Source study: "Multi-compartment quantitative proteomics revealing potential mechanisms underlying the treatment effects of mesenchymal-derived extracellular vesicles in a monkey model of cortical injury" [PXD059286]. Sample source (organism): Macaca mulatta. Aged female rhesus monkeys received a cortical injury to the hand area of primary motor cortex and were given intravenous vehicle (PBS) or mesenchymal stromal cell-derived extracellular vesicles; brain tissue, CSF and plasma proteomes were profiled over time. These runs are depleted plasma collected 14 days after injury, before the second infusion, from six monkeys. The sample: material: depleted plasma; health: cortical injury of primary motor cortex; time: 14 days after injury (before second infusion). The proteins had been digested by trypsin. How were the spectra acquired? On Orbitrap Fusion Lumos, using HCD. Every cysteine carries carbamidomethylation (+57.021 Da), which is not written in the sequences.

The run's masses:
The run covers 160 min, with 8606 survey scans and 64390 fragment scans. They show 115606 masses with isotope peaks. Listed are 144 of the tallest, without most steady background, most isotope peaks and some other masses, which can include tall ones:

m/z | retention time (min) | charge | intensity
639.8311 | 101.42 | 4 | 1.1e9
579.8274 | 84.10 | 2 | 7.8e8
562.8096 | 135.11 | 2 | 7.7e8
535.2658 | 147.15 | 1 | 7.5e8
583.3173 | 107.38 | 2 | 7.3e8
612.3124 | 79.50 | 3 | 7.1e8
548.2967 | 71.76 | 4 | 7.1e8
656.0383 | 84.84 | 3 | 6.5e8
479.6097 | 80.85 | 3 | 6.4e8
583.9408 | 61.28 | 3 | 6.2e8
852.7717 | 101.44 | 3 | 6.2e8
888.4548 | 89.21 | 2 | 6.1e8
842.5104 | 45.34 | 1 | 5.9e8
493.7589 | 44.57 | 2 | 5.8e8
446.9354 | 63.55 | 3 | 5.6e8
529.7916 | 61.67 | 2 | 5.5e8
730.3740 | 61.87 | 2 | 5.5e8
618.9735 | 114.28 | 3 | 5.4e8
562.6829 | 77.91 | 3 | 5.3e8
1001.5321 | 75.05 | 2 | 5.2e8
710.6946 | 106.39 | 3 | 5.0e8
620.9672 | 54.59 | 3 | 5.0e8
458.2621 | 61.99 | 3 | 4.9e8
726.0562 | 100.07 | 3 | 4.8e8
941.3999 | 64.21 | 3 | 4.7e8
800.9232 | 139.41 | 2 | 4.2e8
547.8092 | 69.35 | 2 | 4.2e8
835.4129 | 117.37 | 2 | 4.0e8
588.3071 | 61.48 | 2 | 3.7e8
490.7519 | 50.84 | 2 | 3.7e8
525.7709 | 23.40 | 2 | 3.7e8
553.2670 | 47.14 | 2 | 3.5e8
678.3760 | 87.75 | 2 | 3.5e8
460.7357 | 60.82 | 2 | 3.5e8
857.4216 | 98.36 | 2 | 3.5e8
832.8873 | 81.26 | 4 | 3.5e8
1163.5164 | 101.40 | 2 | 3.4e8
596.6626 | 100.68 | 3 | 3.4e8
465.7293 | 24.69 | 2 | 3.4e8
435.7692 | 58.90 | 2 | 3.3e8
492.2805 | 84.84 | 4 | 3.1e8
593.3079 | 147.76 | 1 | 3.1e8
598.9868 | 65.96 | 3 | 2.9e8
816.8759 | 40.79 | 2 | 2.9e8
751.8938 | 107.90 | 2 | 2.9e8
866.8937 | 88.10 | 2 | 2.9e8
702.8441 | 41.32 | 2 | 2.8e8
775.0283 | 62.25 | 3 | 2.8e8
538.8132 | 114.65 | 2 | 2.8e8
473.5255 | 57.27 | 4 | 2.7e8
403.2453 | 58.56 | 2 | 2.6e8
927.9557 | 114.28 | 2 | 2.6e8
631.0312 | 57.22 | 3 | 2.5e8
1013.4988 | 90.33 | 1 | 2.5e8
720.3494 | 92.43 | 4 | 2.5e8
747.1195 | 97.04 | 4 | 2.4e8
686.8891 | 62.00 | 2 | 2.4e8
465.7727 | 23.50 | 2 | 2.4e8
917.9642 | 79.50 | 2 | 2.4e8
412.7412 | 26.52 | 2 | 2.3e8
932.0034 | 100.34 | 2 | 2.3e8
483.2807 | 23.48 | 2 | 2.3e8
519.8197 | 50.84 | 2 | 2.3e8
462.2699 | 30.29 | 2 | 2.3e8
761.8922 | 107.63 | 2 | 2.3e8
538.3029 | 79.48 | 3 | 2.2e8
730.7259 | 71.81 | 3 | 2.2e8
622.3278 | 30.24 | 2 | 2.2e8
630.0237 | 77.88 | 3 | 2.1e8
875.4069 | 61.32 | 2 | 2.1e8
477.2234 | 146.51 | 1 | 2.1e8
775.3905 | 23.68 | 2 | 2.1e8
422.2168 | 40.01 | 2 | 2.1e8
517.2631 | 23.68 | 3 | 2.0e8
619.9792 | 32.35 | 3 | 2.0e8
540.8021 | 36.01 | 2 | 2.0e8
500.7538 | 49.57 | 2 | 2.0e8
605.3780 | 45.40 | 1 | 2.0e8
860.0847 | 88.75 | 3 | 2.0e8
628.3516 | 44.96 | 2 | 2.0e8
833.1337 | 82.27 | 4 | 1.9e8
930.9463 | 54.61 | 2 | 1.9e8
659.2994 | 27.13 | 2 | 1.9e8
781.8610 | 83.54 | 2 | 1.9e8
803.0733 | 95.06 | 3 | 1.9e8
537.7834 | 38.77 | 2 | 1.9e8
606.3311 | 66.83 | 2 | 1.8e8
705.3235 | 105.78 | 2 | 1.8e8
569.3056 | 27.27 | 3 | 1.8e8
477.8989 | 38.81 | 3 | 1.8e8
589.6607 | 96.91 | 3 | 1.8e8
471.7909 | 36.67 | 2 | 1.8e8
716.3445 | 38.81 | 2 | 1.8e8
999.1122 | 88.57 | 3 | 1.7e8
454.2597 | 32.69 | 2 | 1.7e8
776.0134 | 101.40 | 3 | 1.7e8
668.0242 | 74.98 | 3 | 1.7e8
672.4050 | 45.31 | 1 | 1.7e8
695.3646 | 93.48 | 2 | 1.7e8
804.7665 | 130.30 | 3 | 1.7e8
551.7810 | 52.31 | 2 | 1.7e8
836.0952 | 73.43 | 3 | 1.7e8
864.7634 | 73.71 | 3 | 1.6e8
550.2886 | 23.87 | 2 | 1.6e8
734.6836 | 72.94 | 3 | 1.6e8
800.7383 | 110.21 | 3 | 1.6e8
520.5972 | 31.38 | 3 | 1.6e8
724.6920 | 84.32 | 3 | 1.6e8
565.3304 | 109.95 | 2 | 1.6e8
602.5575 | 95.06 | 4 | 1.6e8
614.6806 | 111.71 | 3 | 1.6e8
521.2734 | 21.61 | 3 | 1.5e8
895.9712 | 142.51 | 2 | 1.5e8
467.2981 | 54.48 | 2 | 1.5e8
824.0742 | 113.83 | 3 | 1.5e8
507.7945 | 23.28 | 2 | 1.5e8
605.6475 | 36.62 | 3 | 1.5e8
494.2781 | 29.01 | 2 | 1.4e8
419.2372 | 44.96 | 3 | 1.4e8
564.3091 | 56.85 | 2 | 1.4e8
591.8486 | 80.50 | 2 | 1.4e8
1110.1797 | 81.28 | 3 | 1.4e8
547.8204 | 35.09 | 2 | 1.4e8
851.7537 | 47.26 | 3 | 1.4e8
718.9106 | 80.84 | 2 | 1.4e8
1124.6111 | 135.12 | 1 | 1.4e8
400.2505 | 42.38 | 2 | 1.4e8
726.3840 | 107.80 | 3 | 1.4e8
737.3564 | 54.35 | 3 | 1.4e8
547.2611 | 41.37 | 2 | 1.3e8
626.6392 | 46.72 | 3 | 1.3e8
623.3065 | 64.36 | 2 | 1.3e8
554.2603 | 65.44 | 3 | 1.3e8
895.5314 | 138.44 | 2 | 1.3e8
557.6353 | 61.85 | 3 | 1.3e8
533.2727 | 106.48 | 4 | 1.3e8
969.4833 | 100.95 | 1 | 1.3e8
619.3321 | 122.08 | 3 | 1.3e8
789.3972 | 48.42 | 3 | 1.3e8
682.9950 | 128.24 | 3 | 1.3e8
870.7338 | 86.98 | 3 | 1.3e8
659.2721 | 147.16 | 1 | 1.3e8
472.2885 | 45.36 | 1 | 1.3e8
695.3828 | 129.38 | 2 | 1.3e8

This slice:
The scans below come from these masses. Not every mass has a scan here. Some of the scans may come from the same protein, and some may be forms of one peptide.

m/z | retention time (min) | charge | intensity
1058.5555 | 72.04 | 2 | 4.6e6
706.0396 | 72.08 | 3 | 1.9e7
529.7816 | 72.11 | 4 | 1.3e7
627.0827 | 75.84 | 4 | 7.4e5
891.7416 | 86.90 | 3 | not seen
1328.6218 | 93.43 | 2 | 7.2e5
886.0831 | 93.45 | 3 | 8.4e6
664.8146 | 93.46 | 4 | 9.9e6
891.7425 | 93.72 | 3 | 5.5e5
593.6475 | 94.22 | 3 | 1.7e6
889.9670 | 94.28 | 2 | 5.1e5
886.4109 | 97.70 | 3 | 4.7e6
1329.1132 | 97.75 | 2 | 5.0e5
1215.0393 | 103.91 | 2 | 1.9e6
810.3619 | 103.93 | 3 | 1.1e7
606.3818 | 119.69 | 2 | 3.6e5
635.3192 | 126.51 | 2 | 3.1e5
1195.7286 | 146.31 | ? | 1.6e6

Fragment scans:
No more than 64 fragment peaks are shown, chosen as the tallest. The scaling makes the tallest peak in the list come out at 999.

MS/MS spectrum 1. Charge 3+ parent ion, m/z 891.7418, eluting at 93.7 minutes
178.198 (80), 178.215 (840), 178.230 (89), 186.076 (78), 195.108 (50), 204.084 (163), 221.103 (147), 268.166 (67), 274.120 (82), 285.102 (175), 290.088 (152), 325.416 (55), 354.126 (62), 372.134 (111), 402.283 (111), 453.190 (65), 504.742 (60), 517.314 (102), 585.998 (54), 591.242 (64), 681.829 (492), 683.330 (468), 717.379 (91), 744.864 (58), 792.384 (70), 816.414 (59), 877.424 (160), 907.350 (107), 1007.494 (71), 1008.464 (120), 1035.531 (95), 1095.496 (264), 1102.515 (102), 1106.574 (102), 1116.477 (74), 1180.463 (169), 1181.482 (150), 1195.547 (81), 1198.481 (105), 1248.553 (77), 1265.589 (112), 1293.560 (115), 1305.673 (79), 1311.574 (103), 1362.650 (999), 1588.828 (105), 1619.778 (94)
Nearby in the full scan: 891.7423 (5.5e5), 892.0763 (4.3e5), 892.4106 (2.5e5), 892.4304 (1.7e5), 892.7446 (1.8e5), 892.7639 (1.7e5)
Assignments: 221.103 = b2-CH4SO; 268.166 = internal-LPG; 285.102 = b2; 354.126 = b3-H2O; 372.134 = b3; 402.283 = y3; 453.190 = b4-H2O; 504.742 = y8^2+; 517.314 = y4; 591.242 = b11-NH3^2+; 681.829 = y12^2+; 717.379 = y6; 877.424 = y7; 907.350 = b8; 1007.494 = y18-NH3^2+; 1008.464 = y8; 1095.496 = y9; 1180.463 = b11-H2O; 1198.481 = b11; 1248.553 = y11-NH3; 1265.589 = y11; 1293.560 = b12-H2O; 1311.574 = b12; 1362.650 = y12; 1619.778 = y15
Best candidate: M(ox)HSVN(deam)GYTFGSLPGLSMCAEDRVK
Estimated probability: 85%
Not ruled out: something else (confidence 15%)
From: Ceruloplasmin (CP, A0A1D5QT32)

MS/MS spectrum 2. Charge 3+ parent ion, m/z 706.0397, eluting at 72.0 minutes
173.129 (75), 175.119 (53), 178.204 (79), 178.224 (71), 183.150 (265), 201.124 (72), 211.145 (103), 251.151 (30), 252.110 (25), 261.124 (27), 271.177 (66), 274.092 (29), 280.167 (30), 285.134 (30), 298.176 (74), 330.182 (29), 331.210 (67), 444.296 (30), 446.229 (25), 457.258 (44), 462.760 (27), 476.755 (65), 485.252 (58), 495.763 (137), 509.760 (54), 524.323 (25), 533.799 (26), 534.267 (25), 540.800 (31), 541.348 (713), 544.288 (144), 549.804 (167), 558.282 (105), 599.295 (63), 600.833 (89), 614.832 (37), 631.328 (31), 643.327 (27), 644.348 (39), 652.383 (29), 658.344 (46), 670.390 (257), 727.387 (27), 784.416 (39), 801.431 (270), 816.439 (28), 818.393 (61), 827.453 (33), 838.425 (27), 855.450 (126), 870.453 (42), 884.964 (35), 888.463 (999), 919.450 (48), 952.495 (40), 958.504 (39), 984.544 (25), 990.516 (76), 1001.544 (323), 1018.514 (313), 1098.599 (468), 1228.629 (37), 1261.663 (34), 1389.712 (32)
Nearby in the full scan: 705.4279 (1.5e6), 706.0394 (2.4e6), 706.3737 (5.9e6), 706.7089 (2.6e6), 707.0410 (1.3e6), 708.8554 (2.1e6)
Assignments: 173.129 = a2; 175.119 = y1; 183.150 = internal-PL-CO; 201.124 = b2; 211.145 = internal-PL; 252.110 = internal-HN; 261.124 = internal-YP; 271.177 = y5^2+; 280.167 = internal-PLS-H2O; 285.134 = internal-FH; 298.176 = internal-PLS; 330.182 = b3-H2O; 331.210 = y3; 444.296 = y4; 457.258 = a4; 485.252 = b4; 509.760 = b9^2+; 524.323 = y5-NH3; 540.800 = y10-H2O^2+; 541.348 = y5; 549.804 = y10^2+; 558.282 = b10^2+; 599.295 = b5; 614.832 = b11^2+; 652.383 = y6-H2O; 658.344 = b12^2+; 670.390 = y6; 727.387 = b6; 784.416 = b7; 801.431 = y7; 816.439 = y15^2+; 827.453 = a8; 838.425 = b8-NH3; 855.450 = b8; 870.453 = y8-H2O; 884.964 = y16^2+; 888.463 = y8; 958.504 = y17^2+; 990.516 = a9; 1001.544 = y9; 1018.514 = b9; 1098.599 = y10; 1261.663 = y11; 1389.712 = y13
Best candidate: VTFHNKGAYPLSMEPIGVR
Estimated probability: 99%
From: Ceruloplasmin (CP, A0A1D5QT32)

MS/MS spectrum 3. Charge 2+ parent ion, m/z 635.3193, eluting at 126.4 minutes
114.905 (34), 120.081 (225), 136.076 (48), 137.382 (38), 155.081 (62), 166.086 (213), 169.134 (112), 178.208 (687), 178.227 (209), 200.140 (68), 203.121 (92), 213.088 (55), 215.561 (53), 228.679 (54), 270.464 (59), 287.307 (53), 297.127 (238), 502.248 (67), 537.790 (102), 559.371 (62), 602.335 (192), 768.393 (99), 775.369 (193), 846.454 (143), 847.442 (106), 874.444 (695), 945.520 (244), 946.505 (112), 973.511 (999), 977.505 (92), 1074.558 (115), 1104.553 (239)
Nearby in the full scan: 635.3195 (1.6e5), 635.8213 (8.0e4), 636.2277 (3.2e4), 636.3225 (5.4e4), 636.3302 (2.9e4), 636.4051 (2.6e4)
Assignments: 120.081 = immonium F; 166.086 = y1; 200.140 = a2; 297.127 = y2; 775.369 = b6; 874.444 = b7; 945.520 = a8; 973.511 = b8; 1104.553 = b9
Best candidate: NIDREFVVMF
Estimated probability: 80%
Not ruled out: something else (confidence 20%)
From: Ceruloplasmin (CP, A0A1D5QT32), if the peptide is right

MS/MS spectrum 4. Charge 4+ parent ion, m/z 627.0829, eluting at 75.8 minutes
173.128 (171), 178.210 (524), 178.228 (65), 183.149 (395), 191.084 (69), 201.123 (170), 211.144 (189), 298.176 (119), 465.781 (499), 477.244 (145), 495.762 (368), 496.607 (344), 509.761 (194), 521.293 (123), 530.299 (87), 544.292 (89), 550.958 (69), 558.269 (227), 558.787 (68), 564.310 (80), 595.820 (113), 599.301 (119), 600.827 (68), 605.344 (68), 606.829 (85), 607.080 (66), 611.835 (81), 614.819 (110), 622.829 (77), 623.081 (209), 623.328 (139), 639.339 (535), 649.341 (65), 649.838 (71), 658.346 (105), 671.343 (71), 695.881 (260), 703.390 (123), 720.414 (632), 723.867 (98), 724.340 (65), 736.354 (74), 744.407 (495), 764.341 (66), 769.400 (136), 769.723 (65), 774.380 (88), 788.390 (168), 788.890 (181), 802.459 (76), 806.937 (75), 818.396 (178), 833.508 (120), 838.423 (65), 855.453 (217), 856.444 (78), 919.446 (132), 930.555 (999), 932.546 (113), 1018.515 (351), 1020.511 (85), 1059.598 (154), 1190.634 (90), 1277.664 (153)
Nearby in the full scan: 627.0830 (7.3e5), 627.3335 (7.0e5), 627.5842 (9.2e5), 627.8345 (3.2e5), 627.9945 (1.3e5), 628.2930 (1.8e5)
Compared with scan 2, this peptide measures about 389.21 Da heavier. The peaks in common include scan 2's b2, b5, b8, b9, b9^2+, b11^2+ and b12^2+. Moved by the same mass, divided by the ion's charge: scan 2's y3 to 720.414 (y6 here), y4 to 833.508 (y7 here), y5 to 930.555 (y8 here), y5^2+ to 465.781 (y8^2+ here), y6 to 1059.598 (y9 here).
Assignments: 173.128 = a2; 183.149 = internal-PL-CO; 201.123 = b2; 211.144 = internal-PL; 298.176 = internal-PLS; 465.781 = y8^2+; 496.607 = y13^3+; 509.761 = b9^2+; 521.293 = y9-H2O^2+; 530.299 = y9^2+; 550.958 = y14^3+; 558.269 = b15^3+; 595.820 = y10^2+; 599.301 = b5; 614.819 = b11^2+; 622.829 = precursor-NH3^4+; 623.081 = precursor-NH3^4+ M+1; 623.328 = precursor-NH3^4+ M+2; 639.339 = y11^2+; 649.341 = b12-H2O^2+; 649.838 = b12-NH3^2+; 658.346 = b12^2+; 695.881 = y12^2+; 703.390 = y6-NH3; 720.414 = y6; 723.867 = b13^2+; 744.407 = y13^2+; 788.390 = b14^2+; 788.890 = b14^2+ M+1; 833.508 = y7; 838.423 = b8-NH3; 855.453 = b8; 930.555 = y8; 1018.515 = b9; 1059.598 = y9; 1190.634 = y10; 1277.664 = y11
Best candidate: VTFHNKGAYPLSMEPIGVRFNK
Estimated probability: 99%
From: Ceruloplasmin (CP, A0A1D5QT32)

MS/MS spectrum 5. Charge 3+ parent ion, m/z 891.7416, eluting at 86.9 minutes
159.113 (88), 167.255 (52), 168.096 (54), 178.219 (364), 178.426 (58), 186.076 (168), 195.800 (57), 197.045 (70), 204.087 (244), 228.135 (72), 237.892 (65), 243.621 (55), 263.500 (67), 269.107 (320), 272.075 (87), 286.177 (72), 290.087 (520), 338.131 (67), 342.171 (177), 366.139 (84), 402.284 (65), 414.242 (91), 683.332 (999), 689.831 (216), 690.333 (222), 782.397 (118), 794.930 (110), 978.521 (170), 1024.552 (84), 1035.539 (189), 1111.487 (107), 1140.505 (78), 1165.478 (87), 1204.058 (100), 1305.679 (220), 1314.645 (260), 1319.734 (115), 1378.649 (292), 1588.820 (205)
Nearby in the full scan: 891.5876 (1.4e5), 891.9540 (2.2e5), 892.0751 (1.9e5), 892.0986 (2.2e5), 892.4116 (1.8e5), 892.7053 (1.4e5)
Assignments: 269.107 = b2; 338.131 = b3-H2O; 402.284 = y3; 689.831 = y12^2+; 690.333 = y12^2+ M+1; 1111.487 = y9; 1165.478 = b11-NH3; 1314.645 = y12-CH4SO; 1378.649 = y12
Best candidate: MHSVN(deam)GYTFGSLPGLSM(ox)CAEDRVK
Estimated probability: 60%
Not ruled out: something else (confidence 40%)
From: Ceruloplasmin (CP, A0A1D5QT32), if the peptide is right

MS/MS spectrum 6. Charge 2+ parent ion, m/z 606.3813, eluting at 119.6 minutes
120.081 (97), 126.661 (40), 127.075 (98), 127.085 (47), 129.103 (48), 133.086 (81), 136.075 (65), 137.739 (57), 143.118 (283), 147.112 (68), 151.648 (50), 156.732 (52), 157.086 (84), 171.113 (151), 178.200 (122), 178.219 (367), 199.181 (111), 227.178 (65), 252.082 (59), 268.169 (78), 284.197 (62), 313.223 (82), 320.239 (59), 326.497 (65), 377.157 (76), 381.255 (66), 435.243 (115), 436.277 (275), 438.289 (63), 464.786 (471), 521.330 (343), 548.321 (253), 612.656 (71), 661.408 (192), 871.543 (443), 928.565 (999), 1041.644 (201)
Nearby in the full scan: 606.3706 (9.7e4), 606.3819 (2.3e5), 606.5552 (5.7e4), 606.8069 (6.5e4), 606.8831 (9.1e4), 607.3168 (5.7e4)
Assignments: 129.103 = y1-H2O; 143.118 = a2; 147.112 = y1; 171.113 = b2; 284.197 = b3; 435.243 = y3; 436.277 = y7^2+; 464.786 = y8^2+; 521.330 = y9^2+; 548.321 = y4; 661.408 = y5; 871.543 = y7; 928.565 = y8; 1041.644 = y9
Best candidate: GLIGPLIICKK
Estimated probability: 80%
Not ruled out: GLIGPLLICKK (confidence 20%)
From: Ceruloplasmin (CP, A0A1D5QT32)

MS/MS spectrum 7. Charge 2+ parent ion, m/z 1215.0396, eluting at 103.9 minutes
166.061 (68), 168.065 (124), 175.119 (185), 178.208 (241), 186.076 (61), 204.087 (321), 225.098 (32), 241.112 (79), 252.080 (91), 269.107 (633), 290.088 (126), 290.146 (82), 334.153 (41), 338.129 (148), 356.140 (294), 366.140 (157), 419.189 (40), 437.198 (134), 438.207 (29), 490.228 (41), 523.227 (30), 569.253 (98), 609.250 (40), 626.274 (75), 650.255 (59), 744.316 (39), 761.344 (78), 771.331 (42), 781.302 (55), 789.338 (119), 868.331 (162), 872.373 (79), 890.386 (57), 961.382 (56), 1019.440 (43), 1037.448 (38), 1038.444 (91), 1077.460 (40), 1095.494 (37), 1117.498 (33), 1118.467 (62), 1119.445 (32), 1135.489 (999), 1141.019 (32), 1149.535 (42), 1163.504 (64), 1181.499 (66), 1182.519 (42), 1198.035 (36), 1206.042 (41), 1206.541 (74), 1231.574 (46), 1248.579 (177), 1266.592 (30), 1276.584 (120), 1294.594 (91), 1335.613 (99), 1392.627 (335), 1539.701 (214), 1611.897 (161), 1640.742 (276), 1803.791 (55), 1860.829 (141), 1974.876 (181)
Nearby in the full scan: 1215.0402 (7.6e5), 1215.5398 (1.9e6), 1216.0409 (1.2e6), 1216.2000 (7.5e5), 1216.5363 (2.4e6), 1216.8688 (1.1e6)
Assignments: 175.119 = y1; 225.098 = internal-HS; 241.112 = a2; 269.107 = b2; 290.146 = y2; 338.129 = b3-H2O; 356.140 = b3; 419.189 = y3; 437.198 = b4-H2O; 490.228 = y4; 569.253 = b5; 609.250 = b6-NH3; 626.274 = b6; 650.255 = y5; 761.344 = y14-H2O^2+; 771.331 = b7-H2O; 781.302 = y6; 789.338 = b7; 868.331 = y7; 872.373 = b8-H2O; 890.386 = b8; 1019.440 = b9-H2O; 1037.448 = b9; 1038.444 = y9; 1077.460 = b10-NH3; 1118.467 = y10-NH3; 1135.489 = y10; 1141.019 = y21-NH3^2+; 1149.535 = y21^2+; 1163.504 = b11-H2O; 1181.499 = b11; 1206.042 = precursor-H2O^2+; 1206.541 = precursor-NH3^2+; 1248.579 = y11; 1266.592 = a12; 1276.584 = b12-H2O; 1294.594 = b12; 1335.613 = y12; 1392.627 = y13; 1539.701 = y14; 1640.742 = y15; 1803.791 = y16; 1860.829 = y17; 1974.876 = y18
Best candidate: MHSVNGYTFGSLPGLSMCAEDR
Estimated probability: 99%
From: Ceruloplasmin (CP, A0A1D5QT32)

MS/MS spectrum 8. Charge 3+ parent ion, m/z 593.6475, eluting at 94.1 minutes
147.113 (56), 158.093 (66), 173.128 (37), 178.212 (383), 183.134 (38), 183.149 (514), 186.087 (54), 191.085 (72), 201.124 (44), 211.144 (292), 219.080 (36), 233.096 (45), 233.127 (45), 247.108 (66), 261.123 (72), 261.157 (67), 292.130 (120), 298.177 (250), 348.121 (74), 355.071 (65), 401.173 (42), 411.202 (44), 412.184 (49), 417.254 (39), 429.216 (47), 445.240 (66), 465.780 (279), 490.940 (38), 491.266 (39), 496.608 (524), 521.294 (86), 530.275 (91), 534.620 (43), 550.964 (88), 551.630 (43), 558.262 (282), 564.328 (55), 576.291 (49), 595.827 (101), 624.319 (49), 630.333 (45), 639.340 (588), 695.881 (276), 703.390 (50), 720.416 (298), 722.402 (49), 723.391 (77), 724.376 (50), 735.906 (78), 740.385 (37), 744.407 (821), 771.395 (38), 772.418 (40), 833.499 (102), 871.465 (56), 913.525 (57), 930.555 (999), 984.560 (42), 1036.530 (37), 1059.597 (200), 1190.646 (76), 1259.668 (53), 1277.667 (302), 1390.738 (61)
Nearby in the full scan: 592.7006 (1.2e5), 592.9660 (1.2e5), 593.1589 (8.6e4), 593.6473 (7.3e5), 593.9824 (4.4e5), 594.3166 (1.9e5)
Against scan 4, the neutral mass is about 726.38 Da lighter. Shared peaks include scan 4's y10, y10^2+, y11, y11^2+, y12^2+, y13^2+, y13^3+ and y14^3+. Moved by the same mass: that scan's b9 to 292.130 (b3 here).
Assignments: 147.113 = y1; 173.128 = internal-LS-CO; 183.149 = internal-PL-CO; 191.085 = internal-SM-CO; 201.124 = internal-LS; 211.144 = internal-PL; 219.080 = internal-SM; 233.127 = internal-YP-CO; 261.123 = internal-YP; 261.157 = y2; 292.130 = b3; 298.177 = internal-PLS; 348.121 = internal-SME; 417.254 = y7^2+; 429.216 = internal-PLSM; 465.780 = y8^2+; 496.608 = y13^3+; 521.294 = y9-H2O^2+; 550.964 = y14^3+; 558.262 = internal-PLSME; 564.328 = y4; 595.827 = y10^2+; 630.333 = y11-H2O^2+; 639.340 = y11^2+; 695.881 = y12^2+; 703.390 = y6-NH3; 720.416 = y6; 744.407 = y13^2+; 833.499 = y7; 913.525 = y8-NH3; 930.555 = y8; 1059.597 = y9; 1190.646 = y10; 1259.668 = y11-H2O; 1277.667 = y11
Best candidate: GAYPLSMEPIGVRFNK
Estimated probability: 99%
From: Ceruloplasmin (CP, A0A1D5QT32)

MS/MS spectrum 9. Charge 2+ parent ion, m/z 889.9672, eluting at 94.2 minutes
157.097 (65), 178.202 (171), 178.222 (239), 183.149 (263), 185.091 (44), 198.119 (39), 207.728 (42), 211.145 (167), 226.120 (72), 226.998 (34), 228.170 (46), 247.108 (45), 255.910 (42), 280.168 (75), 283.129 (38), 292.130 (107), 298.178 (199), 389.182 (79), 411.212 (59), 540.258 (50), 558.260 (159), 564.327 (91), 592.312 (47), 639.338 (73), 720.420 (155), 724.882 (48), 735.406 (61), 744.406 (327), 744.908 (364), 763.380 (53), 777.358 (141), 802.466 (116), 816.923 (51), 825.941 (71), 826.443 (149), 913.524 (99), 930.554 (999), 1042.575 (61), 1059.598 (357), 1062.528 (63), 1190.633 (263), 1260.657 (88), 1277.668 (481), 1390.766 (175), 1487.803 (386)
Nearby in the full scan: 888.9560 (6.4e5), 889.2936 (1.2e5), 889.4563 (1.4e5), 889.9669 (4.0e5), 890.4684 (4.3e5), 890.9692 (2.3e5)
The same neutral mass as scan 8, at another charge and at about the same time. The peaks in common include that scan's y4, y6, y8, y9, y10, y11, y11^2+ and y13^2+.
Assignments: 157.097 = internal-GV; 183.149 = internal-PL-CO; 211.145 = internal-PL; 280.168 = internal-PLS-H2O; 292.130 = b3; 298.178 = internal-PLS; 389.182 = b4; 558.260 = internal-PLSME; 564.327 = y4; 639.338 = y11^2+; 720.420 = y6; 735.406 = y13-H2O^2+; 744.406 = y13^2+; 744.908 = y13^2+ M+1; 816.923 = b15^2+; 825.941 = y14^2+; 913.524 = y8-NH3; 930.554 = y8; 1042.575 = y9-NH3; 1059.598 = y9; 1190.633 = y10; 1260.657 = y11-NH3; 1277.668 = y11; 1390.766 = y12; 1487.803 = y13
Best candidate: GAYPLSMEPIGVRFNK
Estimated probability: 99%
From: Ceruloplasmin (CP, A0A1D5QT32)

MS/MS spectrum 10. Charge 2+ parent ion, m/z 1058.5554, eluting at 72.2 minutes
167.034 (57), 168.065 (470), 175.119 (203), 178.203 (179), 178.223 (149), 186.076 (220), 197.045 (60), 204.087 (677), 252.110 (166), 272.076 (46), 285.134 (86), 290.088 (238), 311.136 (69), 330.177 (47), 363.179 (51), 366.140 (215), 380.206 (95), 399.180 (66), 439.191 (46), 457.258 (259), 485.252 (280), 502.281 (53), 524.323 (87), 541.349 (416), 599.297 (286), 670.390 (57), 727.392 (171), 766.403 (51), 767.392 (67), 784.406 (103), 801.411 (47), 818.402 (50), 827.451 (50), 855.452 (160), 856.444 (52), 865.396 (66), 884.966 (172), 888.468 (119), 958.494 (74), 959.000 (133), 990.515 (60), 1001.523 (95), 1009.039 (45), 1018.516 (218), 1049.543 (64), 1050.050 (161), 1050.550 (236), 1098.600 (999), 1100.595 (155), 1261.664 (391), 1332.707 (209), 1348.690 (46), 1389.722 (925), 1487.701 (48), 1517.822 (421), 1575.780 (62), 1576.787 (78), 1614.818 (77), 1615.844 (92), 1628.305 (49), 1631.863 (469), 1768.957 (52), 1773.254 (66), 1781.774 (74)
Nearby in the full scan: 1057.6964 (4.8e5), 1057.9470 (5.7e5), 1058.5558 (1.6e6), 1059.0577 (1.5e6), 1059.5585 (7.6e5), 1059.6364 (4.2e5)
The same neutral mass as scan 2, in a different charge state and at about the same time. The peaks in common include that scan's y5, y6, y8, y10, y11, y13, y16^2+ and y17^2+.
Assignments: 175.119 = y1; 252.110 = internal-HN; 285.134 = internal-FH; 330.177 = b3-H2O; 380.206 = internal-HNK; 399.180 = internal-FHN; 457.258 = a4; 485.252 = b4; 524.323 = y5-NH3; 541.349 = y5; 599.297 = b5; 670.390 = y6; 727.392 = b6; 766.403 = b7-H2O; 767.392 = b7-NH3; 784.406 = b7; 827.451 = a8; 855.452 = b8; 884.966 = y16^2+; 888.468 = y8; 958.494 = y17^2+; 959.000 = y17^2+ M+1; 990.515 = a9; 1009.039 = y18^2+; 1018.516 = b9; 1049.543 = precursor-H2O^2+; 1050.050 = precursor-NH3^2+; 1050.550 = precursor-NH3^2+ M+1; 1098.600 = y10; 1261.664 = y11; 1332.707 = y12; 1389.722 = y13; 1517.822 = y14; 1575.780 = b14; 1576.787 = b14 M+1; 1614.818 = y15-NH3; 1631.863 = y15
Best candidate: VTFHNKGAYPLSMEPIGVR
Estimated probability: 99%
From: Ceruloplasmin (CP, A0A1D5QT32)

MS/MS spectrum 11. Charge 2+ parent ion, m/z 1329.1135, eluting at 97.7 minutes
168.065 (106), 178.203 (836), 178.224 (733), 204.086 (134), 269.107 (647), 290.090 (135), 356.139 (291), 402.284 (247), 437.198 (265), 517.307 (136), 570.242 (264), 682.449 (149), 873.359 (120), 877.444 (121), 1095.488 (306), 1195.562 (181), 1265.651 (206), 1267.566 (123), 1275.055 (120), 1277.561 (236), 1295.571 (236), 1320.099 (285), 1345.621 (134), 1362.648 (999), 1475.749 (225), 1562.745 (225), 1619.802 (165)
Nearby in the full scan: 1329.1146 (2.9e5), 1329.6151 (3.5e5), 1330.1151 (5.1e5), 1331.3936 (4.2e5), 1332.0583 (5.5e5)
Compared with scan 1, the neutral mass is about 15.99 Da lighter. Recurring here: that scan's y3, y4, y9, y12 and y15. Moved by the same mass: scan 1's b2 to 269.107, b3 to 356.139, b12 to 1295.571.
Assignments: 269.107 = b2; 356.139 = b3; 402.284 = y3; 437.198 = b4-H2O; 517.307 = y4; 570.242 = b5; 873.359 = b8-H2O; 1095.488 = y9; 1277.561 = b12-H2O; 1295.571 = b12; 1320.099 = precursor-H2O^2+; 1345.621 = y12-NH3; 1362.648 = y12; 1475.749 = y13; 1562.745 = b15; 1619.802 = y15
Best candidate: MHSVN(deam)GYTFGSLPGLSMCAEDRVK
Estimated probability: 85%
Not ruled out: something else (confidence 15%)
From: Ceruloplasmin (CP, A0A1D5QT32)

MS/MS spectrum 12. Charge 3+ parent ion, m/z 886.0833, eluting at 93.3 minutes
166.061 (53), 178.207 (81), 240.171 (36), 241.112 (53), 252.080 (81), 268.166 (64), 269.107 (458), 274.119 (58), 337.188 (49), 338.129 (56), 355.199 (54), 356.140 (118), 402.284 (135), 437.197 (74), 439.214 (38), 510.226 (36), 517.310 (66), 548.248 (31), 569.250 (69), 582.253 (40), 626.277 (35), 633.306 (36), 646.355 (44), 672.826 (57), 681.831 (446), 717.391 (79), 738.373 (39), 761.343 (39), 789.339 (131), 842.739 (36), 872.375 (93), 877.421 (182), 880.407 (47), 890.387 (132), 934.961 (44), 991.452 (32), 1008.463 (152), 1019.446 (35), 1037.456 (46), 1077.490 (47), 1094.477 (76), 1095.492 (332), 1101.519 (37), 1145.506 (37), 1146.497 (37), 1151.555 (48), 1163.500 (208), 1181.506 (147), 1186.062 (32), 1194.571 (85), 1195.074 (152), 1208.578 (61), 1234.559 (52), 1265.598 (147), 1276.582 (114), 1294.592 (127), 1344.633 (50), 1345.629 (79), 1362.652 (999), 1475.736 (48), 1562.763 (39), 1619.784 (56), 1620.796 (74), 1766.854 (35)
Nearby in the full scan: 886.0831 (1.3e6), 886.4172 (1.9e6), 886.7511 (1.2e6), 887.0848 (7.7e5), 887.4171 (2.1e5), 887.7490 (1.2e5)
Compared with scan 11, the neutral mass is about 0.98 Da lighter. Recurring here: that scan's b2, b3, y3, y4, y9, y12, y13 and y15. Shifted by that mass: scan 11's b5 to 569.250, b12 to 1294.592.
Assignments: 241.112 = a2; 268.166 = internal-LPG; 269.107 = b2; 338.129 = b3-H2O; 355.199 = internal-GSLP; 356.140 = b3; 402.284 = y3; 437.197 = b4-H2O; 439.214 = y7^2+; 510.226 = b9-H2O^2+; 517.310 = y4; 548.248 = y9^2+; 569.250 = b5; 582.253 = b11-H2O^2+; 626.277 = b6; 633.306 = y11^2+; 646.355 = y5; 672.826 = y12-H2O^2+; 681.831 = y12^2+; 717.391 = y6; 738.373 = y13^2+; 761.343 = a7; 789.339 = b7; 872.375 = b8-H2O; 877.421 = y7; 880.407 = precursor-NH3^3+; 890.387 = b8; 1008.463 = y8; 1019.446 = b9-H2O; 1037.456 = b9; 1077.490 = y9-H2O; 1094.477 = b10; 1095.492 = y9; 1101.519 = y20^2+; 1163.500 = b11-H2O; 1181.506 = b11; 1186.062 = y22-NH3^2+; 1194.571 = y22^2+; 1195.074 = y22^2+ M+1; 1208.578 = y10; 1265.598 = y11; 1276.582 = b12-H2O; 1294.592 = b12; 1344.633 = y12-H2O; 1345.629 = y12-NH3; 1362.652 = y12; 1475.736 = y13; 1562.763 = y14; 1619.784 = y15; 1620.796 = y15 M+1; 1766.854 = y16
Best candidate: MHSVNGYTFGSLPGLSMCAEDRVK
Estimated probability: 99%
From: Ceruloplasmin (CP, A0A1D5QT32)

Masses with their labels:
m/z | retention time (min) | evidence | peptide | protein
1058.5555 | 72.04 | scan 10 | VTFHNKGAYPLSMEPIGVR | Ceruloplasmin (A0A1D5QT32)
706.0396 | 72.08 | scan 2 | VTFHNKGAYPLSMEPIGVR | Ceruloplasmin (A0A1D5QT32)
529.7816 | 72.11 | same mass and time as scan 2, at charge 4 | VTFHNKGAYPLSMEPIGVR | Ceruloplasmin (A0A1D5QT32)
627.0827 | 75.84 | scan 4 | VTFHNKGAYPLSMEPIGVRFNK | Ceruloplasmin (A0A1D5QT32)
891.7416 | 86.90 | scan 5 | MHSVN(deam)GYTFGSLPGLSM(ox)CAEDRVK (uncertain) | Ceruloplasmin (A0A1D5QT32), if the peptide is right
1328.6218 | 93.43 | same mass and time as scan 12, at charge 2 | MHSVNGYTFGSLPGLSMCAEDRVK | Ceruloplasmin (A0A1D5QT32)
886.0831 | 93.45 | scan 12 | MHSVNGYTFGSLPGLSMCAEDRVK | Ceruloplasmin (A0A1D5QT32)
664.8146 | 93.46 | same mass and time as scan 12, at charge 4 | MHSVNGYTFGSLPGLSMCAEDRVK | Ceruloplasmin (A0A1D5QT32)
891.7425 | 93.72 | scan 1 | M(ox)HSVN(deam)GYTFGSLPGLSMCAEDRVK | Ceruloplasmin (A0A1D5QT32)
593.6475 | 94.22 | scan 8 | GAYPLSMEPIGVRFNK | Ceruloplasmin (A0A1D5QT32)
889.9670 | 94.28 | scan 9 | GAYPLSMEPIGVRFNK | Ceruloplasmin (A0A1D5QT32)
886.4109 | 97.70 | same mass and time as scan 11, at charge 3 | MHSVN(deam)GYTFGSLPGLSMCAEDRVK | Ceruloplasmin (A0A1D5QT32)
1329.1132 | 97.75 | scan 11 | MHSVN(deam)GYTFGSLPGLSMCAEDRVK | Ceruloplasmin (A0A1D5QT32)
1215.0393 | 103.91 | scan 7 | MHSVNGYTFGSLPGLSMCAEDR | Ceruloplasmin (A0A1D5QT32)
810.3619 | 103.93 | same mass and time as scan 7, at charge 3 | MHSVNGYTFGSLPGLSMCAEDR | Ceruloplasmin (A0A1D5QT32)
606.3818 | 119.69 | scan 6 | GLIGPLIICKK (I or L uncertain) | Ceruloplasmin (A0A1D5QT32)
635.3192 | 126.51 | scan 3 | NIDREFVVMF (uncertain) | Ceruloplasmin (A0A1D5QT32), if the peptide is right
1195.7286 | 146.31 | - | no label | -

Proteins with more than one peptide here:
- Scans 1, 2, 4, 6, 7, 8, 9, 10, 11 and 12: 6 peptides of Ceruloplasmin (CP, A0A1D5QT32). These scans cover residues 192-202, 259-282 and 463-484 of its 1065 residues. Scans 3 and 5 may belong here too.